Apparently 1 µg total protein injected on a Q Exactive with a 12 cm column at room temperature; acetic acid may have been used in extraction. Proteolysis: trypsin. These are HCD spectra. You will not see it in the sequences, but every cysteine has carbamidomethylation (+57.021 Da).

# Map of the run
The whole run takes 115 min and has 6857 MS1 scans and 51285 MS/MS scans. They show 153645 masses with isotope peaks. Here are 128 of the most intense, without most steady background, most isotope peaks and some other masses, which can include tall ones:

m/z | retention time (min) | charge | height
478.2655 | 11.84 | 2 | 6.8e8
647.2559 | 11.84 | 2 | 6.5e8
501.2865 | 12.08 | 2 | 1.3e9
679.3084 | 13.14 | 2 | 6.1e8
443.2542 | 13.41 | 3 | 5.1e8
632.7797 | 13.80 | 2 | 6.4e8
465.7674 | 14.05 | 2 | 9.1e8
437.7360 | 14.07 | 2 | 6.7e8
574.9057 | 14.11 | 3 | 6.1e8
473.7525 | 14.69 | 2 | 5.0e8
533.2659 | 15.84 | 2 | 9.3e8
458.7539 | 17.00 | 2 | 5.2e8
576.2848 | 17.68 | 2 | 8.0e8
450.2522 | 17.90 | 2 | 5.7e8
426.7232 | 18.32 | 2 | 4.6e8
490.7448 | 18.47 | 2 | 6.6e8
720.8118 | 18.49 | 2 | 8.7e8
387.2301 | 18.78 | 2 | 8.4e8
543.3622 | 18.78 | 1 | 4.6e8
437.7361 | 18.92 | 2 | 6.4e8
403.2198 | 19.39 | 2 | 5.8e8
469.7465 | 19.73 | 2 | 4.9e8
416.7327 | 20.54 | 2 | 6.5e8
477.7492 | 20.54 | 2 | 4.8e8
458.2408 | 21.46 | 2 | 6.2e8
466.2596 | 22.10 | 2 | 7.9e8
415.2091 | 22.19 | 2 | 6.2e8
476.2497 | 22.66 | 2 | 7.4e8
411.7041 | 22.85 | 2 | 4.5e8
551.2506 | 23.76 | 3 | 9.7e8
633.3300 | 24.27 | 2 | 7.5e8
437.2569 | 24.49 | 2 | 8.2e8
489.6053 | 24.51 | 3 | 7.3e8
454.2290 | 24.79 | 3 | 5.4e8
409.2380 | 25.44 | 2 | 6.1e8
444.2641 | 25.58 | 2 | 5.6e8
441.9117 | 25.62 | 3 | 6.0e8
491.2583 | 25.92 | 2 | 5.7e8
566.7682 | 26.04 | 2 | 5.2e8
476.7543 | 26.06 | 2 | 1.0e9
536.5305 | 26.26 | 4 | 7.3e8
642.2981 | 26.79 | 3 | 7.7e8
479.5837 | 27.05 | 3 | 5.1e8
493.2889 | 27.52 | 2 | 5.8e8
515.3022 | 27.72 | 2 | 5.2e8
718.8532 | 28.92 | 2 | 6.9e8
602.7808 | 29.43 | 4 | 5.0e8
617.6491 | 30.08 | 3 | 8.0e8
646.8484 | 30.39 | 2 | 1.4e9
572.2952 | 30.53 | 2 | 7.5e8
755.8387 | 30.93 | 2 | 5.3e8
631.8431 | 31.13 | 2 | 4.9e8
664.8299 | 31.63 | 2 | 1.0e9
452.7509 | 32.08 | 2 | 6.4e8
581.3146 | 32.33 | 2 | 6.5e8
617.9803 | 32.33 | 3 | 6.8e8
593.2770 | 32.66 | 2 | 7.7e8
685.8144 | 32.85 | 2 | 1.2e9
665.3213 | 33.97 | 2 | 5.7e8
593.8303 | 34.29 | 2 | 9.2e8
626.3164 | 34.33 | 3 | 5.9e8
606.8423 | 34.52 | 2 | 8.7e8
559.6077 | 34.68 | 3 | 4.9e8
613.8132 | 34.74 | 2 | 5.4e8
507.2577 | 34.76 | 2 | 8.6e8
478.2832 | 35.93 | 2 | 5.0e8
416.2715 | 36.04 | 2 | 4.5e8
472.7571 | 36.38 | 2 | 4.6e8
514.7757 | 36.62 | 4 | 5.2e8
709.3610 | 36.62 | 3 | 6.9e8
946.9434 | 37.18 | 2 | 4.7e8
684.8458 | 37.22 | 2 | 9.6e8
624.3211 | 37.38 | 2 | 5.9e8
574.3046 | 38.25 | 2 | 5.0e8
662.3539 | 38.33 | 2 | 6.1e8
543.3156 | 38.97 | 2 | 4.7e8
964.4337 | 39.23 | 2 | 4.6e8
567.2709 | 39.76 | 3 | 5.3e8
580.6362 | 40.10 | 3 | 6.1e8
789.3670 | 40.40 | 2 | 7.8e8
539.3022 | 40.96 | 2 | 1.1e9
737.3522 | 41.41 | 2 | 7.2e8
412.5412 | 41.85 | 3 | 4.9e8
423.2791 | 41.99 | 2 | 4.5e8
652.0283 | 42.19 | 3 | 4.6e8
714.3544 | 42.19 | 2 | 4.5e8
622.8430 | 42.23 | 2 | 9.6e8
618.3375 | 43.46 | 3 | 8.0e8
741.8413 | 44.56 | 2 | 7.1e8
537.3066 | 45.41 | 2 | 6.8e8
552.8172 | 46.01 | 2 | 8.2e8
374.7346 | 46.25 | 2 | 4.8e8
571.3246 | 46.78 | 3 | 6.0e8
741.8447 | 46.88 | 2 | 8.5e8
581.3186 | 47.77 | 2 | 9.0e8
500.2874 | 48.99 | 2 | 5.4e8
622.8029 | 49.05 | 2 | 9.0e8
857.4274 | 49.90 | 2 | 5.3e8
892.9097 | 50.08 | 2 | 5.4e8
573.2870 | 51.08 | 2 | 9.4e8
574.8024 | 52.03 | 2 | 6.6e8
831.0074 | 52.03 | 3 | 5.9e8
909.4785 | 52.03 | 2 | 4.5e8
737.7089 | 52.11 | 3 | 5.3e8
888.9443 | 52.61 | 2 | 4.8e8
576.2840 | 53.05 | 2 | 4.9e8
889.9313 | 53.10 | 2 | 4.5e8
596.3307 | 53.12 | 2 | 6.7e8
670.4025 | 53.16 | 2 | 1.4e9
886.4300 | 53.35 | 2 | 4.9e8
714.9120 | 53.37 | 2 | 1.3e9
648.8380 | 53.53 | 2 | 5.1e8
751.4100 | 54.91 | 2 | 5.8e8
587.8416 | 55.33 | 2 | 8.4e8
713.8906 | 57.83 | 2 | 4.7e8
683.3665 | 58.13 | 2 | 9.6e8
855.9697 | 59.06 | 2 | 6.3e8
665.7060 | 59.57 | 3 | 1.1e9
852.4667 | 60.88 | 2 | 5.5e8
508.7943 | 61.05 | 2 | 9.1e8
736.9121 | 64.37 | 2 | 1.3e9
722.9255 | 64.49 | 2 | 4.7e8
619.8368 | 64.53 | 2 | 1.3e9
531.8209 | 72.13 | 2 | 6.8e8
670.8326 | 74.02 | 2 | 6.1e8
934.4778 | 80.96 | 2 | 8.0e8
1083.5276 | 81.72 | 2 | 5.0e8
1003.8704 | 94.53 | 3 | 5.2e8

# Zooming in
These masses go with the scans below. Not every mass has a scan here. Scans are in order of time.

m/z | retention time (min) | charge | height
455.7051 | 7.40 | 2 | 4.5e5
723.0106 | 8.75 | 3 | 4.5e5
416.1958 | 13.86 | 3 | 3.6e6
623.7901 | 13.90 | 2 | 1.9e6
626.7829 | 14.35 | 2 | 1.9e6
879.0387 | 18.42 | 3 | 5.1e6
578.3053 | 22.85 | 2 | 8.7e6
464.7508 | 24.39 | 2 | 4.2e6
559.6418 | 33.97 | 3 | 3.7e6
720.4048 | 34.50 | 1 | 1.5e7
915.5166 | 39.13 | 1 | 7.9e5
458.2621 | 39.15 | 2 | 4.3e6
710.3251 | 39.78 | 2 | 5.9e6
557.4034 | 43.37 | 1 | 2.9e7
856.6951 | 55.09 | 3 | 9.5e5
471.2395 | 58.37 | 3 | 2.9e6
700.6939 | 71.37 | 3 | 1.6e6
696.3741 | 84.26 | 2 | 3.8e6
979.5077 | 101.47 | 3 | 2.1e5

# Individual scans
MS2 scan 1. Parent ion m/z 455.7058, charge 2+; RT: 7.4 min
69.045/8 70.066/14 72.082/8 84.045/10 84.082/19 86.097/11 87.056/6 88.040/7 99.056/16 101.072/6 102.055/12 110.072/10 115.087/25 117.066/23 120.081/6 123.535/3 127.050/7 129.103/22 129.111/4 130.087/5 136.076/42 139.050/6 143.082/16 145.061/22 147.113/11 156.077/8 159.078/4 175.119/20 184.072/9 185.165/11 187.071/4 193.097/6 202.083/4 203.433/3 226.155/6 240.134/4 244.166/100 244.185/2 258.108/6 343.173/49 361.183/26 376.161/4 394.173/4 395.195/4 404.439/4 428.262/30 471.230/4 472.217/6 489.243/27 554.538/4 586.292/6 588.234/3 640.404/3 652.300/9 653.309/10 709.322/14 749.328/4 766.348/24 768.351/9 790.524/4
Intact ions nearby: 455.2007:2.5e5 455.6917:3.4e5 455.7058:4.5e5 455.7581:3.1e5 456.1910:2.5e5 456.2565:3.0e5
Possible peptides:
1. GSGGYQGER (confidence 99%)
Fragment annotation:
69.045/8 [none] 70.066/14 [none] 72.082/8 [none] 84.045/10 [imm(E-H2O)] 84.082/19 [none] 86.097/11 [none] 87.056/6 [none] 88.040/7 [none] 99.056/16 [none] 101.072/6 [imm(Q)] 102.055/12 [imm(E)] 110.072/10 [none] 115.087/25 [none] 117.066/23 [a2] 120.081/6 [none] 123.535/3 [none] 127.050/7 [b2-H2O] 129.103/22 [none] 129.111/4 [none] 130.087/5 [none] 136.076/42 [imm(Y)] 139.050/6 [none] 143.082/16 [none] 145.061/22 [b2] 147.113/11 [none] 156.077/8 [none] 159.078/4 [none] 175.119/20 [y1] 184.072/9 [b3-H2O] 185.165/11 [none] 187.071/4 [none] 193.097/6 [none] 202.083/4 [b3] 203.433/3 [none] 226.155/6 [none] 240.134/4 [none] 244.166/100 [none] 244.185/2 [none] 258.108/6 [none] 343.173/49 [y3-H2O] 361.183/26 [y3] 376.161/4 [none] 394.173/4 [none] 395.195/4 [none] 404.439/4 [none] 428.262/30 [none] 471.230/4 [y4-H2O] 472.217/6 [y4-NH3] 489.243/27 [y4] 554.538/4 [none] 586.292/6 [none] 588.234/3 [none] 640.404/3 [none] 652.300/9 [y5] 653.309/10 [none] 709.322/14 [y6] 749.328/4 [y7-NH3] 766.348/24 [y7] 768.351/9 [none] 790.524/4 [none]

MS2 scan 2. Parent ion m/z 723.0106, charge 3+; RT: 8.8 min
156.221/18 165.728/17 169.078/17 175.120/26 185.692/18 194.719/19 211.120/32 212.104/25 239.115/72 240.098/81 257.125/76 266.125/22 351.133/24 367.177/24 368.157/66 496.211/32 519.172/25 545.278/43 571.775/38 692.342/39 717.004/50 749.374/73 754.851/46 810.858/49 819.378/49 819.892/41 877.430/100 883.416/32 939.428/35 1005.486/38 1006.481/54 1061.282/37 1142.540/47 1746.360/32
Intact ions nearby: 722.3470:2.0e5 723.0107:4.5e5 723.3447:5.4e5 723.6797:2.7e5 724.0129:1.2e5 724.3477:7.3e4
Possible peptides:
1. QQQQQQQQHQQGFNQQR (confidence 99%)
Fragment annotation:
156.221/18 [none] 165.728/17 [none] 169.078/17 [none] 175.120/26 [y1] 185.692/18 [none] 194.719/19 [none] 211.120/32 [none] 212.104/25 [none] 239.115/72 [b2-H2O] 240.098/81 [b2-NH3] 257.125/76 [b2] 266.125/22 [internal-QH] 351.133/24 [none] 367.177/24 [b3-H2O] 368.157/66 [b3-NH3] 496.211/32 [b4-NH3] 519.172/25 [none] 545.278/43 [y4] 571.775/38 [y9++] 692.342/39 [y5] 717.004/50 [prec-H2O+++] 749.374/73 [y6] 754.851/46 [none] 810.858/49 [none] 819.378/49 [y13-NH3++] 819.892/41 [none] 877.430/100 [y7] 883.416/32 [y14-NH3++] 939.428/35 [none] 1005.486/38 [y8] 1006.481/54 [none] 1061.282/37 [none] 1142.540/47 [y9] 1746.360/32 [none]

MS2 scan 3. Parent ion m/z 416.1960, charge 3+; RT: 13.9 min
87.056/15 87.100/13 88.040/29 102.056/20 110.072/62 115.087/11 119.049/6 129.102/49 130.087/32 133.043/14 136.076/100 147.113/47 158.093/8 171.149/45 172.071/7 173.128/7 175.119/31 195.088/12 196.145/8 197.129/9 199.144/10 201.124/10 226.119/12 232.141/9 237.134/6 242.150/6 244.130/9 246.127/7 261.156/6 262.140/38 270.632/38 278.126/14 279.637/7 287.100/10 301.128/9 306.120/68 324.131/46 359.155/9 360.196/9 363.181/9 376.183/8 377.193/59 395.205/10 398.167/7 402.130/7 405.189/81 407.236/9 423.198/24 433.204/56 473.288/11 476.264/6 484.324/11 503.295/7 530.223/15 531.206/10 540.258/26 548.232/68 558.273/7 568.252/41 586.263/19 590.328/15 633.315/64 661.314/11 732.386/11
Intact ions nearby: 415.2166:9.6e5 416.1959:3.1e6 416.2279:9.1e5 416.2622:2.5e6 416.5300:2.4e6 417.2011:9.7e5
Possible peptides:
1. EGHVYLDGNDK (confidence 99%)
Fragment annotation:
87.056/15 [imm(N)] 87.100/13 [none] 88.040/29 [imm(D)] 102.056/20 [a1] 110.072/62 [imm(H)] 115.087/11 [none] 119.049/6 [none] 129.102/49 [y1-H2O] 130.087/32 [y1-NH3] 133.043/14 [none] 136.076/100 [imm(Y)] 147.113/47 [y1] 158.093/8 [none] 171.149/45 [none] 172.071/7 [internal-GN] 173.128/7 [none] 175.119/31 [none] 195.088/12 [internal-GH] 196.145/8 [none] 197.129/9 [none] 199.144/10 [none] 201.124/10 [none] 226.119/12 [none] 232.141/9 [none] 237.134/6 [internal-HV] 242.150/6 [none] 244.130/9 [y2-H2O] 246.127/7 [none] 261.156/6 [none] 262.140/38 [y2] 270.632/38 [none] 278.126/14 [none] 279.637/7 [none] 287.100/10 [internal-DGN] 301.128/9 [none] 306.120/68 [b3-H2O] 324.131/46 [b3] 359.155/9 [y3-NH3] 360.196/9 [none] 363.181/9 [none] 376.183/8 [y3] 377.193/59 [none] 395.205/10 [a4] 398.167/7 [none] 402.130/7 [none] 405.189/81 [b4-H2O] 407.236/9 [none] 423.198/24 [b4] 433.204/56 [y4] 473.288/11 [none] 476.264/6 [none] 484.324/11 [none] 503.295/7 [none] 530.223/15 [y5-H2O] 531.206/10 [y5-NH3] 540.258/26 [none] 548.232/68 [y5] 558.273/7 [none] 568.252/41 [b5-H2O] 586.263/19 [b5] 590.328/15 [none] 633.315/64 [none] 661.314/11 [y6] 732.386/11 [none]

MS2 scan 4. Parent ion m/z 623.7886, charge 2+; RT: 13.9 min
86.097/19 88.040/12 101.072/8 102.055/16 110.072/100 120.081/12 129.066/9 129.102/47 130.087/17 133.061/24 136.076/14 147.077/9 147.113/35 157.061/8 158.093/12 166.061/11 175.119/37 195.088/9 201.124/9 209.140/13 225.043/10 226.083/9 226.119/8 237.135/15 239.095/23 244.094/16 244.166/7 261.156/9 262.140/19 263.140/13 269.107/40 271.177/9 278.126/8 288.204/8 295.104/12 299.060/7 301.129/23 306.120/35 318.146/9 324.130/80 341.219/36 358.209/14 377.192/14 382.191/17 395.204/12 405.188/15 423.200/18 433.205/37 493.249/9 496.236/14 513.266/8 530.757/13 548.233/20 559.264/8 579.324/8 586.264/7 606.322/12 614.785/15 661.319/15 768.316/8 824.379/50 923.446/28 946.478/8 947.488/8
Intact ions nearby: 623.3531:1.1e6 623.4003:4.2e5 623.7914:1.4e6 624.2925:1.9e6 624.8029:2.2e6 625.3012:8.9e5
The same neutral mass as scan 3, in a different charge state and at about the same time. The peaks in common include that scan's b3, b4, b5, y1, y2, y4, y5 and y6.
Possible peptides:
1. EGHVYLDGNDK (confidence 99%)
Fragment annotation:
86.097/19 [imm(L/I)] 88.040/12 [imm(D)] 101.072/8 [none] 102.055/16 [a1] 110.072/100 [imm(H)] 120.081/12 [none] 129.066/9 [none] 129.102/47 [y1-H2O] 130.087/17 [y1-NH3] 133.061/24 [none] 136.076/14 [imm(Y)] 147.077/9 [none] 147.113/35 [y1] 157.061/8 [none] 158.093/12 [none] 166.061/11 [none] 175.119/37 [none] 195.088/9 [internal-GH] 201.124/9 [none] 209.140/13 [internal-HV-CO] 225.043/10 [none] 226.083/9 [none] 226.119/8 [none] 237.135/15 [internal-HV] 239.095/23 [none] 244.094/16 [none] 244.166/7 [none] 261.156/9 [none] 262.140/19 [y2] 263.140/13 [internal-VY] 269.107/40 [none] 271.177/9 [none] 278.126/8 [none] 288.204/8 [none] 295.104/12 [none] 299.060/7 [none] 301.129/23 [none] 306.120/35 [b3-H2O] 318.146/9 [none] 324.130/80 [b3] 341.219/36 [none] 358.209/14 [none] 377.192/14 [none] 382.191/17 [none] 395.204/12 [a4] 405.188/15 [b4-H2O] 423.200/18 [b4] 433.205/37 [y4] 493.249/9 [none] 496.236/14 [none] 513.266/8 [none] 530.757/13 [y9++] 548.233/20 [y5] 559.264/8 [y10++] 579.324/8 [none] 586.264/7 [b5] 606.322/12 [none] 614.785/15 [prec-H2O++] 661.319/15 [y6] 768.316/8 [none] 824.379/50 [y7] 923.446/28 [y8] 946.478/8 [none] 947.488/8 [none]

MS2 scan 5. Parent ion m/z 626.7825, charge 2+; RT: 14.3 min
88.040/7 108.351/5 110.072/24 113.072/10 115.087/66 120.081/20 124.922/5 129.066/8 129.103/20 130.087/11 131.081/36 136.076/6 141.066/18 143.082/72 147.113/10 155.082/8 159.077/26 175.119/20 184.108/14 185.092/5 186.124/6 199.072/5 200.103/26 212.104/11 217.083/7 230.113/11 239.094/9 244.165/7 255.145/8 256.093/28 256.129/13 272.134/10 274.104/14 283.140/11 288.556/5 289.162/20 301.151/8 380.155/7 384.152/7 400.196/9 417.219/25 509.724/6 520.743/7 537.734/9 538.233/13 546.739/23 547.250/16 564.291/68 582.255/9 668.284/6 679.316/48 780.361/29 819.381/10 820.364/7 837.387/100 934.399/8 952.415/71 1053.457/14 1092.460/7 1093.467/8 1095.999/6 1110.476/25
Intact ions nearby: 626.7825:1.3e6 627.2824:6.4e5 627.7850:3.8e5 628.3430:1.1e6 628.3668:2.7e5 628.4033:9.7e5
Possible peptides:
1. AAGTDGTDFQNR (confidence 99%)
Fragment annotation:
88.040/7 [imm(D)] 108.351/5 [none] 110.072/24 [none] 113.072/10 [none] 115.087/66 [a2] 120.081/20 [imm(F)] 124.922/5 [none] 129.066/8 [internal-AG] 129.103/20 [none] 130.087/11 [none] 131.081/36 [internal-GT-CO] 136.076/6 [none] 141.066/18 [internal-GT-H2O] 143.082/72 [b2] 147.113/10 [none] 155.082/8 [none] 159.077/26 [internal-GT] 175.119/20 [y1] 184.108/14 [none] 185.092/5 [none] 186.124/6 [none] 199.072/5 [internal-TD-H2O] 200.103/26 [b3] 212.104/11 [internal-AGT-H2O] 217.083/7 [internal-TD] 230.113/11 [internal-AGT] 239.094/9 [none] 244.165/7 [none] 255.145/8 [none] 256.093/28 [internal-GTD-H2O] 256.129/13 [none] 272.134/10 [y2-NH3] 274.104/14 [internal-GTD] 283.140/11 [b4-H2O] 288.556/5 [none] 289.162/20 [y2] 301.151/8 [b4] 380.155/7 [none] 384.152/7 [none] 400.196/9 [y3-NH3] 417.219/25 [y3] 509.724/6 [none] 520.743/7 [none] 537.734/9 [none] 538.233/13 [none] 546.739/23 [y10-H2O++] 547.250/16 [none] 564.291/68 [y4] 582.255/9 [y11-H2O++] 668.284/6 [none] 679.316/48 [y5] 780.361/29 [y6] 819.381/10 [y7-H2O] 820.364/7 [y7-NH3] 837.387/100 [y7] 934.399/8 [y8-H2O] 952.415/71 [y8] 1053.457/14 [y9] 1092.460/7 [y10-H2O] 1093.467/8 [y10-NH3] 1095.999/6 [none] 1110.476/25 [y10]

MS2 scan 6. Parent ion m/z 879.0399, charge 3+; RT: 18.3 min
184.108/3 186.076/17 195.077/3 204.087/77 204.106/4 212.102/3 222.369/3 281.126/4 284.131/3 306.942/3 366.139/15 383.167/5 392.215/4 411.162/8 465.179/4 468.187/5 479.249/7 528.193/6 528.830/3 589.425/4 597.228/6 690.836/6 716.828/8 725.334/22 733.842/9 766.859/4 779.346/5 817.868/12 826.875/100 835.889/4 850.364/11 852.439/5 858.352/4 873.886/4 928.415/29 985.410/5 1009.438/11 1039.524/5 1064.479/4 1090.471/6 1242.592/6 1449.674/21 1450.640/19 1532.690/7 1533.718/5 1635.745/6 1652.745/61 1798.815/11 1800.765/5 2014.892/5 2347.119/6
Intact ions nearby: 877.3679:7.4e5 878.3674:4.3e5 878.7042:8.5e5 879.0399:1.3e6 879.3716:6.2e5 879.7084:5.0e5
Possible peptides: no reliable match

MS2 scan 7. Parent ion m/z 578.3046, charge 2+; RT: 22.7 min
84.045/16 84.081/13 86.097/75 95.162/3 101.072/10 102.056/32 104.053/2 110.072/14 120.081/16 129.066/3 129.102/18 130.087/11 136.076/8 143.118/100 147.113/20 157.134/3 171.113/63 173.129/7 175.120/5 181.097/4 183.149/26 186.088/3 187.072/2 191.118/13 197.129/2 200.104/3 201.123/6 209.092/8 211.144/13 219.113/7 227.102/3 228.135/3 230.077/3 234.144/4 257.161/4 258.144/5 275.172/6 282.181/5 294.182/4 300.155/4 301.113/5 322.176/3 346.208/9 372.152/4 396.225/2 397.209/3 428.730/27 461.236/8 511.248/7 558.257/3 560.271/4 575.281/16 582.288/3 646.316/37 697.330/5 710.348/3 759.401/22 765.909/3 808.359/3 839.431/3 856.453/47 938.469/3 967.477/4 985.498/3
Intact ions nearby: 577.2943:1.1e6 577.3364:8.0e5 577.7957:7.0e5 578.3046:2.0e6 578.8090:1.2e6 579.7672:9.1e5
Possible peptides:
1. GLEPLANDAQK (confidence 99%)
Fragment annotation:
84.045/16 [imm(E-H2O)] 84.081/13 [imm(K-NH3)] 86.097/75 [imm(L/I)] 95.162/3 [none] 101.072/10 [imm(Q)] 102.056/32 [imm(E)] 104.053/2 [none] 110.072/14 [none] 120.081/16 [none] 129.066/3 [none] 129.102/18 [y1-H2O] 130.087/11 [y1-NH3] 136.076/8 [none] 143.118/100 [a2] 147.113/20 [y1] 157.134/3 [none] 171.113/63 [b2] 173.129/7 [none] 175.120/5 [none] 181.097/4 [none] 183.149/26 [internal-PL-CO] 186.088/3 [internal-AN] 187.072/2 [internal-DA] 191.118/13 [none] 197.129/2 [none] 200.104/3 [internal-AQ] 201.123/6 [none] 209.092/8 [internal-EP-H2O] 211.144/13 [internal-PL] 219.113/7 [none] 227.102/3 [internal-EP] 228.135/3 [none] 230.077/3 [internal-ND] 234.144/4 [none] 257.161/4 [y2-H2O] 258.144/5 [y2-NH3] 275.172/6 [y2] 282.181/5 [internal-PLA] 294.182/4 [none] 300.155/4 [b3] 301.113/5 [internal-AND] 322.176/3 [none] 346.208/9 [y3] 372.152/4 [internal-ANDA] 396.225/2 [internal-PLAN] 397.209/3 [b4] 428.730/27 [y8++] 461.236/8 [y4] 511.248/7 [none] 558.257/3 [y5-NH3] 560.271/4 [none] 575.281/16 [y5] 582.288/3 [internal-PLANDA] 646.316/37 [y6] 697.330/5 [none] 710.348/3 [none] 759.401/22 [y7] 765.909/3 [none] 808.359/3 [none] 839.431/3 [y8-NH3] 856.453/47 [y8] 938.469/3 [none] 967.477/4 [y9-H2O] 985.498/3 [y9]

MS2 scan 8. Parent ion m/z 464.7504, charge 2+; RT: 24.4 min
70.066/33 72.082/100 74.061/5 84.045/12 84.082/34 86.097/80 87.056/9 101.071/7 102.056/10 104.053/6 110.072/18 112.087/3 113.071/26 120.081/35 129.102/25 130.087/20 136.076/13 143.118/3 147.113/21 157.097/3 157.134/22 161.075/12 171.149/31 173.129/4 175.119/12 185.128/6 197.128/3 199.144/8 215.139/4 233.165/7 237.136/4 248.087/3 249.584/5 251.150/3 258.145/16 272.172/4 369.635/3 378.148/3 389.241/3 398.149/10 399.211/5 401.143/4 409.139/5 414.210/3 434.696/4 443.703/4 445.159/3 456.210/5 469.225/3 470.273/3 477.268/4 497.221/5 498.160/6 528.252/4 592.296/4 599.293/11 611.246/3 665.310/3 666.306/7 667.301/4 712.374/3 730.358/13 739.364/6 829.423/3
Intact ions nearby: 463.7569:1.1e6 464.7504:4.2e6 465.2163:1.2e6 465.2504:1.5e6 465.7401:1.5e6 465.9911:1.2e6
Possible peptides:
1. VVMEHVSK (confidence 55%)
Fragment annotation:
70.066/33 [none] 72.082/100 [imm(V)] 74.061/5 [none] 84.045/12 [imm(E-H2O)] 84.082/34 [imm(K-NH3)] 86.097/80 [none] 87.056/9 [none] 101.071/7 [none] 102.056/10 [imm(E)] 104.053/6 [imm(M)] 110.072/18 [imm(H)] 112.087/3 [none] 113.071/26 [none] 120.081/35 [none] 129.102/25 [y1-H2O] 130.087/20 [y1-NH3] 136.076/13 [none] 143.118/3 [none] 147.113/21 [y1] 157.097/3 [none] 157.134/22 [none] 161.075/12 [none] 171.149/31 [a2] 173.129/4 [none] 175.119/12 [none] 185.128/6 [none] 197.128/3 [none] 199.144/8 [b2] 215.139/4 [none] 233.165/7 [none] 237.136/4 [none] 248.087/3 [none] 249.584/5 [none] 251.150/3 [none] 258.145/16 [none] 272.172/4 [none] 369.635/3 [none] 378.148/3 [none] 389.241/3 [none] 398.149/10 [internal-MEH] 399.211/5 [none] 401.143/4 [none] 409.139/5 [none] 414.210/3 [none] 434.696/4 [none] 443.703/4 [none] 445.159/3 [none] 456.210/5 [none] 469.225/3 [none] 470.273/3 [y4] 477.268/4 [none] 497.221/5 [internal-VMEH] 498.160/6 [none] 528.252/4 [none] 592.296/4 [none] 599.293/11 [none] 611.246/3 [none] 665.310/3 [none] 666.306/7 [none] 667.301/4 [none] 712.374/3 [none] 730.358/13 [y6] 739.364/6 [none] 829.423/3 [y7]

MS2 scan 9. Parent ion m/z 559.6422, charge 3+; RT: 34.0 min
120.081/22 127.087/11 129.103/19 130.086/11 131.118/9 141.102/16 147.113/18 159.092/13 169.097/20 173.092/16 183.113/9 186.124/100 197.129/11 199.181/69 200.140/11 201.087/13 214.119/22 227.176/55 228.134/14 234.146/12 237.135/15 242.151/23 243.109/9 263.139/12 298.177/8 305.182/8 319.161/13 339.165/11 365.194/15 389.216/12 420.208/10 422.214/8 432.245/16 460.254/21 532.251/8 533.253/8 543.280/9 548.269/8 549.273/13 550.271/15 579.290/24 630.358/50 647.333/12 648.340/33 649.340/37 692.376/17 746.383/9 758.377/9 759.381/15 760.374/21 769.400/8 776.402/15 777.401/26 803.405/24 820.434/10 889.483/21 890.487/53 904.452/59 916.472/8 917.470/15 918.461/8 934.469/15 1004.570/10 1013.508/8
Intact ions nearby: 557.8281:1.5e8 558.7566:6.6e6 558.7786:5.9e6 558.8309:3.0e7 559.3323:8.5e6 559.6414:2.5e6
Possible peptides:
1. VHQVDIQNIGIAGNAK (confidence 99%)
Fragment annotation:
120.081/22 [none] 127.087/11 [none] 129.103/19 [y1-H2O] 130.086/11 [y1-NH3] 131.118/9 [none] 141.102/16 [none] 147.113/18 [y1] 159.092/13 [none] 169.097/20 [none] 173.092/16 [none] 183.113/9 [none] 186.124/100 [none] 197.129/11 [none] 199.181/69 [none] 200.140/11 [y2-H2O] 201.087/13 [none] 214.119/22 [none] 227.176/55 [none] 228.134/14 [none] 234.146/12 [none] 237.135/15 [b2] 242.151/23 [internal-GIA] 243.109/9 [internal-AGN] 263.139/12 [none] 298.177/8 [none] 305.182/8 [none] 319.161/13 [none] 339.165/11 [none] 365.194/15 [b3] 389.216/12 [y4] 420.208/10 [none] 422.214/8 [none] 432.245/16 [none] 460.254/21 [y5] 532.251/8 [none] 533.253/8 [none] 543.280/9 [none] 548.269/8 [none] 549.273/13 [none] 550.271/15 [none] 579.290/24 [b5] 630.358/50 [y7] 647.333/12 [none] 648.340/33 [none] 649.340/37 [none] 692.376/17 [b6] 746.383/9 [none] 758.377/9 [none] 759.381/15 [none] 760.374/21 [none] 769.400/8 [none] 776.402/15 [none] 777.401/26 [none] 803.405/24 [b7-NH3] 820.434/10 [b7] 889.483/21 [none] 890.487/53 [none] 904.452/59 [none] 916.472/8 [b8-H2O] 917.470/15 [none] 918.461/8 [none] 934.469/15 [b8] 1004.570/10 [none] 1013.508/8 [none]
Likely interfering peptide: NVTGWQLGDK [z=2] - b2 214.119, y3 319.161, y4 432.245, y6 746.383, y8 904.452

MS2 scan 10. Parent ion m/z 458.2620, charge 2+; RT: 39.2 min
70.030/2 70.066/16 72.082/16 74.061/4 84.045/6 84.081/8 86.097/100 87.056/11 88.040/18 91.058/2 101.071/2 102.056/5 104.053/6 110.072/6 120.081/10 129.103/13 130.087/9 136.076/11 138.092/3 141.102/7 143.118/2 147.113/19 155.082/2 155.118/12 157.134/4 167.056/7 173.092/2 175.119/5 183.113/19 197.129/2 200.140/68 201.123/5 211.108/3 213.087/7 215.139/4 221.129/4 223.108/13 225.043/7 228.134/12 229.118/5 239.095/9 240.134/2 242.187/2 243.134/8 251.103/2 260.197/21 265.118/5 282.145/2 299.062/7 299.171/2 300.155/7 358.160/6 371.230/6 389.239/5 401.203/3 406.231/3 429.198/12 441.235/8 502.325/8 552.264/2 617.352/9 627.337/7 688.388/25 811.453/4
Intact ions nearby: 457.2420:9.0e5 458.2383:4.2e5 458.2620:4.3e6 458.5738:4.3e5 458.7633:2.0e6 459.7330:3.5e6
Possible peptides:
1. NLADLEIK (confidence 99%)
Fragment annotation:
70.030/2 [none] 70.066/16 [none] 72.082/16 [none] 74.061/4 [none] 84.045/6 [imm(E-H2O)] 84.081/8 [imm(K-NH3)] 86.097/100 [imm(L/I)] 87.056/11 [a1] 88.040/18 [imm(D)] 91.058/2 [none] 101.071/2 [none] 102.056/5 [imm(E)] 104.053/6 [none] 110.072/6 [none] 120.081/10 [none] 129.103/13 [y1-H2O] 130.087/9 [y1-NH3] 136.076/11 [none] 138.092/3 [none] 141.102/7 [none] 143.118/2 [none] 147.113/19 [y1] 155.082/2 [none] 155.118/12 [none] 157.134/4 [none] 167.056/7 [none] 173.092/2 [none] 175.119/5 [none] 183.113/19 [none] 197.129/2 [none] 200.140/68 [a2] 201.123/5 [internal-DL-CO] 211.108/3 [b2-NH3] 213.087/7 [none] 215.139/4 [internal-LE-CO] 221.129/4 [none] 223.108/13 [none] 225.043/7 [none] 228.134/12 [b2] 229.118/5 [internal-DL] 239.095/9 [none] 240.134/2 [none] 242.187/2 [y2-H2O] 243.134/8 [internal-LE] 251.103/2 [none] 260.197/21 [y2] 265.118/5 [none] 282.145/2 [b3-NH3] 299.062/7 [none] 299.171/2 [b3] 300.155/7 [internal-LAD] 358.160/6 [internal-DLE] 371.230/6 [y3-H2O] 389.239/5 [y3] 401.203/3 [none] 406.231/3 [none] 429.198/12 [internal-ADLE] 441.235/8 [none] 502.325/8 [y4] 552.264/2 [none] 617.352/9 [y5] 627.337/7 [none] 688.388/25 [y6] 811.453/4 [none]

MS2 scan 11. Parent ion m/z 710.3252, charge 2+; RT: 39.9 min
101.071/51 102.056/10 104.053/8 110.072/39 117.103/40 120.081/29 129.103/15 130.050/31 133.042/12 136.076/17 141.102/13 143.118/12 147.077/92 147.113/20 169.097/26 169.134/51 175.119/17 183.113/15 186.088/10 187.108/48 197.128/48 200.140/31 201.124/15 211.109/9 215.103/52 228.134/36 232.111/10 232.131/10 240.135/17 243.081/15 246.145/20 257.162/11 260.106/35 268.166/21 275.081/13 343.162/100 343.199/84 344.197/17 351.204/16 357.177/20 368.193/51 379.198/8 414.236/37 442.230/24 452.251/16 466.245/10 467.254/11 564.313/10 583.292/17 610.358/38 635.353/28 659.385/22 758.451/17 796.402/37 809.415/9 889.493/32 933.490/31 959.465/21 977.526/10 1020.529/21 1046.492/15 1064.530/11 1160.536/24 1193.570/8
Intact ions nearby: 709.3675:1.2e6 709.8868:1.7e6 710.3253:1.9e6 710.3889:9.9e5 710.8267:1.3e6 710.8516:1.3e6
Possible peptides:
1. VCNSYGGVMTGFK (confidence 99%)
Fragment annotation:
101.071/51 [none] 102.056/10 [none] 104.053/8 [imm(M)] 110.072/39 [none] 117.103/40 [none] 120.081/29 [imm(F)] 129.103/15 [y1-H2O] 130.050/31 [none] 133.042/12 [imm(C(cam))] 136.076/17 [imm(Y)] 141.102/13 [none] 143.118/12 [none] 147.077/92 [none] 147.113/20 [y1] 169.097/26 [none] 169.134/51 [none] 175.119/17 [none] 183.113/15 [none] 186.088/10 [none] 187.108/48 [none] 197.128/48 [none] 200.140/31 [none] 201.124/15 [none] 211.109/9 [none] 215.103/52 [none] 228.134/36 [none] 232.111/10 [a2] 232.131/10 [none] 240.135/17 [none] 243.081/15 [none] 246.145/20 [none] 257.162/11 [none] 260.106/35 [b2] 268.166/21 [none] 275.081/13 [none] 343.162/100 [none] 343.199/84 [none] 344.197/17 [none] 351.204/16 [y3] 357.177/20 [none] 368.193/51 [none] 379.198/8 [none] 414.236/37 [none] 442.230/24 [none] 452.251/16 [y4] 466.245/10 [none] 467.254/11 [none] 564.313/10 [none] 583.292/17 [y5] 610.358/38 [none] 635.353/28 [none] 659.385/22 [none] 758.451/17 [none] 796.402/37 [y8] 809.415/9 [none] 889.493/32 [none] 933.490/31 [none] 959.465/21 [y9] 977.526/10 [none] 1020.529/21 [none] 1046.492/15 [y10] 1064.530/11 [none] 1160.536/24 [y11] 1193.570/8 [none]
Likely interfering peptide: DVQVPAAQPVAPVQ [z=2] - y1 147.077, b2 215.103, y2 246.145, b3 343.162, y3 343.199, y4 414.236, b4 442.230, y6 610.358, b8 809.415

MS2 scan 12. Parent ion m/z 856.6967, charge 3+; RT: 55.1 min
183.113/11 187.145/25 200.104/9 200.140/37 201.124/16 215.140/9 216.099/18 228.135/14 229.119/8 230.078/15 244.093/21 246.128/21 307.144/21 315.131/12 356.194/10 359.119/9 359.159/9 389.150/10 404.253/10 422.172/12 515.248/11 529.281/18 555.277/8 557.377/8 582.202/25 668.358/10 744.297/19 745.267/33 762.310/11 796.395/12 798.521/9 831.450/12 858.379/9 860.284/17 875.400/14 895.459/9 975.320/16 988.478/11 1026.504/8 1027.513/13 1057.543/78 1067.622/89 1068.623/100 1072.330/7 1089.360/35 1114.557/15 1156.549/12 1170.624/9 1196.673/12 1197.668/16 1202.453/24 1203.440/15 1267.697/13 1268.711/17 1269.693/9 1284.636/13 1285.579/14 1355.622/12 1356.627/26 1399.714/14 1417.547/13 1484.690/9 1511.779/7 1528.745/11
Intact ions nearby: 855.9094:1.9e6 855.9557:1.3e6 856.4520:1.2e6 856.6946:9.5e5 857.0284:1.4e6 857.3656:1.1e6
Possible peptides:
1. CLDGSQTILYSQLNDDYCDCK (confidence 99%)
Fragment annotation:
183.113/11 [none] 187.145/25 [none] 200.104/9 [none] 200.140/37 [none] 201.124/16 [none] 215.140/9 [none] 216.099/18 [none] 228.135/14 [none] 229.119/8 [none] 230.078/15 [none] 244.093/21 [none] 246.128/21 [a2] 307.144/21 [y2] 315.131/12 [none] 356.194/10 [internal-QLN] 359.119/9 [none] 359.159/9 [none] 389.150/10 [b3] 404.253/10 [none] 422.172/12 [y3] 515.248/11 [none] 529.281/18 [none] 555.277/8 [none] 557.377/8 [none] 582.202/25 [y4] 668.358/10 [none] 744.297/19 [b7-H2O] 745.267/33 [y5] 762.310/11 [b7] 796.395/12 [none] 798.521/9 [none] 831.450/12 [none] 858.379/9 [b8-NH3] 860.284/17 [y6] 875.400/14 [b8] 895.459/9 [none] 975.320/16 [y7] 988.478/11 [b9] 1026.504/8 [none] 1027.513/13 [none] 1057.543/78 [none] 1067.622/89 [none] 1068.623/100 [none] 1072.330/7 [y8-NH3] 1089.360/35 [y8] 1114.557/15 [none] 1156.549/12 [none] 1170.624/9 [none] 1196.673/12 [none] 1197.668/16 [none] 1202.453/24 [y9] 1203.440/15 [none] 1267.697/13 [none] 1268.711/17 [none] 1269.693/9 [none] 1284.636/13 [none] 1285.579/14 [none] 1355.622/12 [none] 1356.627/26 [none] 1399.714/14 [none] 1417.547/13 [y11] 1484.690/9 [none] 1511.779/7 [none] 1528.745/11 [none]
Likely interfering peptide: TVDQAEPGDQLGVLLR [z=2] - b2 201.124, b5 515.248, y5 557.377, y7 798.521, y10 1067.622, y11 1196.673, y12 1267.697

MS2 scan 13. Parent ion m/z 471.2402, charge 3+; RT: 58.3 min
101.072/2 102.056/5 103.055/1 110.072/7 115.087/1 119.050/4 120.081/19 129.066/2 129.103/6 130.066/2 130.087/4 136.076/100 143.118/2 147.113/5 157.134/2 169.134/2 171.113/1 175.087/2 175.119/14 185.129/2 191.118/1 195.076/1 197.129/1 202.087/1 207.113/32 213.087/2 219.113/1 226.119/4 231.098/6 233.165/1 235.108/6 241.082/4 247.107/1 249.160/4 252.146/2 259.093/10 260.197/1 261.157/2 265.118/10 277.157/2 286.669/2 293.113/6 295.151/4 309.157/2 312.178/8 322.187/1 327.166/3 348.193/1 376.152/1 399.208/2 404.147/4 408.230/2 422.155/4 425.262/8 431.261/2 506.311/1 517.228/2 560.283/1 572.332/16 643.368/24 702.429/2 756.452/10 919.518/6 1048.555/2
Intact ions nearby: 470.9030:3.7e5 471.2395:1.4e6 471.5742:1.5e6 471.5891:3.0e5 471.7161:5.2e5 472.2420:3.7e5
Possible peptides:
1. AYEEYLAFLHR (confidence 99%)
Fragment annotation:
101.072/2 [none] 102.056/5 [imm(E)] 103.055/1 [none] 110.072/7 [imm(H)] 115.087/1 [none] 119.050/4 [none] 120.081/19 [imm(F)] 129.066/2 [none] 129.103/6 [none] 130.066/2 [none] 130.087/4 [none] 136.076/100 [imm(Y)] 143.118/2 [none] 147.113/5 [none] 157.134/2 [internal-LA-CO] 169.134/2 [none] 171.113/1 [none] 175.087/2 [none] 175.119/14 [y1] 185.129/2 [internal-LA] 191.118/1 [internal-AF-CO] 195.076/1 [none] 197.129/1 [none] 202.087/1 [none] 207.113/32 [a2] 213.087/2 [none] 219.113/1 [internal-AF] 226.119/4 [none] 231.098/6 [internal-EE-CO] 233.165/1 [none] 235.108/6 [b2] 241.082/4 [internal-EE-H2O] 247.107/1 [none] 249.160/4 [internal-YL-CO] 252.146/2 [none] 259.093/10 [internal-EE] 260.197/1 [none] 261.157/2 [none] 265.118/10 [internal-YE-CO] 277.157/2 [internal-YL] 286.669/2 [y4++] 293.113/6 [internal-YE] 295.151/4 [y2-NH3] 309.157/2 [none] 312.178/8 [y2] 322.187/1 [y5++] 327.166/3 [none] 348.193/1 [internal-YLA] 376.152/1 [none] 399.208/2 [none] 404.147/4 [internal-YEE-H2O] 408.230/2 [none] 422.155/4 [internal-YEE] 425.262/8 [y3] 431.261/2 [none] 506.311/1 [none] 517.228/2 [none] 560.283/1 [none] 572.332/16 [y4] 643.368/24 [y5] 702.429/2 [none] 756.452/10 [y6] 919.518/6 [y7] 1048.555/2 [y8]

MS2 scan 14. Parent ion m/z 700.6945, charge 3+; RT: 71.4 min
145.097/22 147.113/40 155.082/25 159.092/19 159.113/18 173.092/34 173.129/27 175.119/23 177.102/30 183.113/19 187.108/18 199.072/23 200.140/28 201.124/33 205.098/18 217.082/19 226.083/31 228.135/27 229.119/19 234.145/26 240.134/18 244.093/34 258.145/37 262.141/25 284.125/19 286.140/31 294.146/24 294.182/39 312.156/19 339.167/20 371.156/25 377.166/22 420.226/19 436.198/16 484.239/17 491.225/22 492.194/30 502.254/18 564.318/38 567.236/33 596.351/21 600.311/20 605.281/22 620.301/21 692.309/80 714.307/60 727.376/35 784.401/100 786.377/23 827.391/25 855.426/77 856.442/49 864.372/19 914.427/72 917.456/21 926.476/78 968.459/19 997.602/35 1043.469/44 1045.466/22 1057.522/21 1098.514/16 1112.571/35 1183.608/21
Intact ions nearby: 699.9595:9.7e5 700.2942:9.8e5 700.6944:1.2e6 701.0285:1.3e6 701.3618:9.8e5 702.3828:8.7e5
Possible peptides:
1. ATESITSNLASVAAGYGNVFK (confidence 99%)
Fragment annotation:
145.097/22 [a2] 147.113/40 [y1] 155.082/25 [b2-H2O] 159.092/19 [none] 159.113/18 [none] 173.092/34 [b2] 173.129/27 [none] 175.119/23 [none] 177.102/30 [none] 183.113/19 [none] 187.108/18 [none] 199.072/23 [none] 200.140/28 [none] 201.124/33 [none] 205.098/18 [none] 217.082/19 [none] 226.083/31 [none] 228.135/27 [none] 229.119/19 [none] 234.145/26 [none] 240.134/18 [internal-ASV-H2O] 244.093/34 [none] 258.145/37 [internal-ASV] 262.141/25 [none] 284.125/19 [b3-H2O] 286.140/31 [none] 294.146/24 [none] 294.182/39 [y2] 312.156/19 [none] 339.167/20 [none] 371.156/25 [b4-H2O] 377.166/22 [none] 420.226/19 [none] 436.198/16 [none] 484.239/17 [b5-H2O] 491.225/22 [none] 492.194/30 [none] 502.254/18 [b5] 564.318/38 [y5] 567.236/33 [none] 596.351/21 [none] 600.311/20 [none] 605.281/22 [none] 620.301/21 [none] 692.309/80 [none] 714.307/60 [none] 727.376/35 [y6] 784.401/100 [y7] 786.377/23 [b8-H2O] 827.391/25 [none] 855.426/77 [y8] 856.442/49 [y17++] 864.372/19 [none] 914.427/72 [none] 917.456/21 [b9] 926.476/78 [y9] 968.459/19 [none] 997.602/35 [none] 1043.469/44 [none] 1045.466/22 [none] 1057.522/21 [b11-H2O] 1098.514/16 [none] 1112.571/35 [y11] 1183.608/21 [y12]
Likely interfering peptide: GFGVDGLQVEELYSLDDDK [z=3] - b2 205.098, y2 262.141, y3 377.166, y4 492.194, y5 605.281, y6 692.309, y8 968.459

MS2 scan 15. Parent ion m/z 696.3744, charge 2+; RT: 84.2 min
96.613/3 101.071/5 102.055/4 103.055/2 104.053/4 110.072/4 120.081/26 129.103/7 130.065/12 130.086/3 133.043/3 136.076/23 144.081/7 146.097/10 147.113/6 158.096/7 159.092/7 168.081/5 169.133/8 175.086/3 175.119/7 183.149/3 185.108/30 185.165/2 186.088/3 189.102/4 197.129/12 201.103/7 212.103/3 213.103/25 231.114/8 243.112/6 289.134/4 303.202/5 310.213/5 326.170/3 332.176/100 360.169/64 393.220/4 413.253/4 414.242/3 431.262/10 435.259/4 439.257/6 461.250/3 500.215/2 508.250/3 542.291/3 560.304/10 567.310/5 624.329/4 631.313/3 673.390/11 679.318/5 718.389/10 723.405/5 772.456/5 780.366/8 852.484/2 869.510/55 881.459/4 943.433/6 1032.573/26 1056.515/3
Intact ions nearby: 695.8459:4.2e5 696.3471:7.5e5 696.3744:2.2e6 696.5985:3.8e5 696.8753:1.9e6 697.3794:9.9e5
Possible peptides: unidentified

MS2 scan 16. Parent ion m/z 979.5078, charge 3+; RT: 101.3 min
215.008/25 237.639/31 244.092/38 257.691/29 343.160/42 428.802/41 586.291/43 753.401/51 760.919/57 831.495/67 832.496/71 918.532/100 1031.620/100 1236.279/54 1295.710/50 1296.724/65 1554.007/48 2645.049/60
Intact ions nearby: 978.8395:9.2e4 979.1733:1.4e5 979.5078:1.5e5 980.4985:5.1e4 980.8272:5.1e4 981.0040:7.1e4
Possible peptides:
1. EVLNEVADLADMNPQTYLSPFLDVIK as its M+2 isotope (confidence 55%)
Fragment annotation:
215.008/25 [none] 237.639/31 [none] 244.092/38 [none] 257.691/29 [none] 343.160/42 [internal-NEV] 428.802/41 [none] 586.291/43 [none] 753.401/51 [none] 760.919/57 [y13++] 831.495/67 [y7] 832.496/71 [y7 M+1] 918.532/100 [y8] 1031.620/100 [y9] 1236.279/54 [none] 1295.710/50 [y11] 1296.724/65 [y11 M+1] 1554.007/48 [none] 2645.049/60 [none]

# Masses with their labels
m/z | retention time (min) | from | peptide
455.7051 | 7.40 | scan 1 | GSGGYQGER
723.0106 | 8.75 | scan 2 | QQQQQQQQHQQGFNQQR
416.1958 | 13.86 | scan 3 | EGHVYLDGNDK
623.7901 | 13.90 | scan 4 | EGHVYLDGNDK
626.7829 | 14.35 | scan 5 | AAGTDGTDFQNR
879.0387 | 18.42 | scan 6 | no label
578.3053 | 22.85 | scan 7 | GLEPLANDAQK
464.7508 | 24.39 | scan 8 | VVMEHVSK (uncertain)
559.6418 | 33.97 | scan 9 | VHQVDIQNIGIAGNAK
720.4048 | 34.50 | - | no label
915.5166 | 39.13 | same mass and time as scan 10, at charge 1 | NLADLEIK
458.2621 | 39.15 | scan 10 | NLADLEIK
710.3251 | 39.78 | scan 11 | VCNSYGGVMTGFK
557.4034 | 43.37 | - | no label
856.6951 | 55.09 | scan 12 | CLDGSQTILYSQLNDDYCDCK
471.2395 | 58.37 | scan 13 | AYEEYLAFLHR
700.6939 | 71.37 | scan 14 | ATESITSNLASVAAGYGNVFK
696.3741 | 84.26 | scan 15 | no label
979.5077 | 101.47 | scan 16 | EVLNEVADLADMNPQTYLSPFLDVIK as its M+2 isotope (uncertain)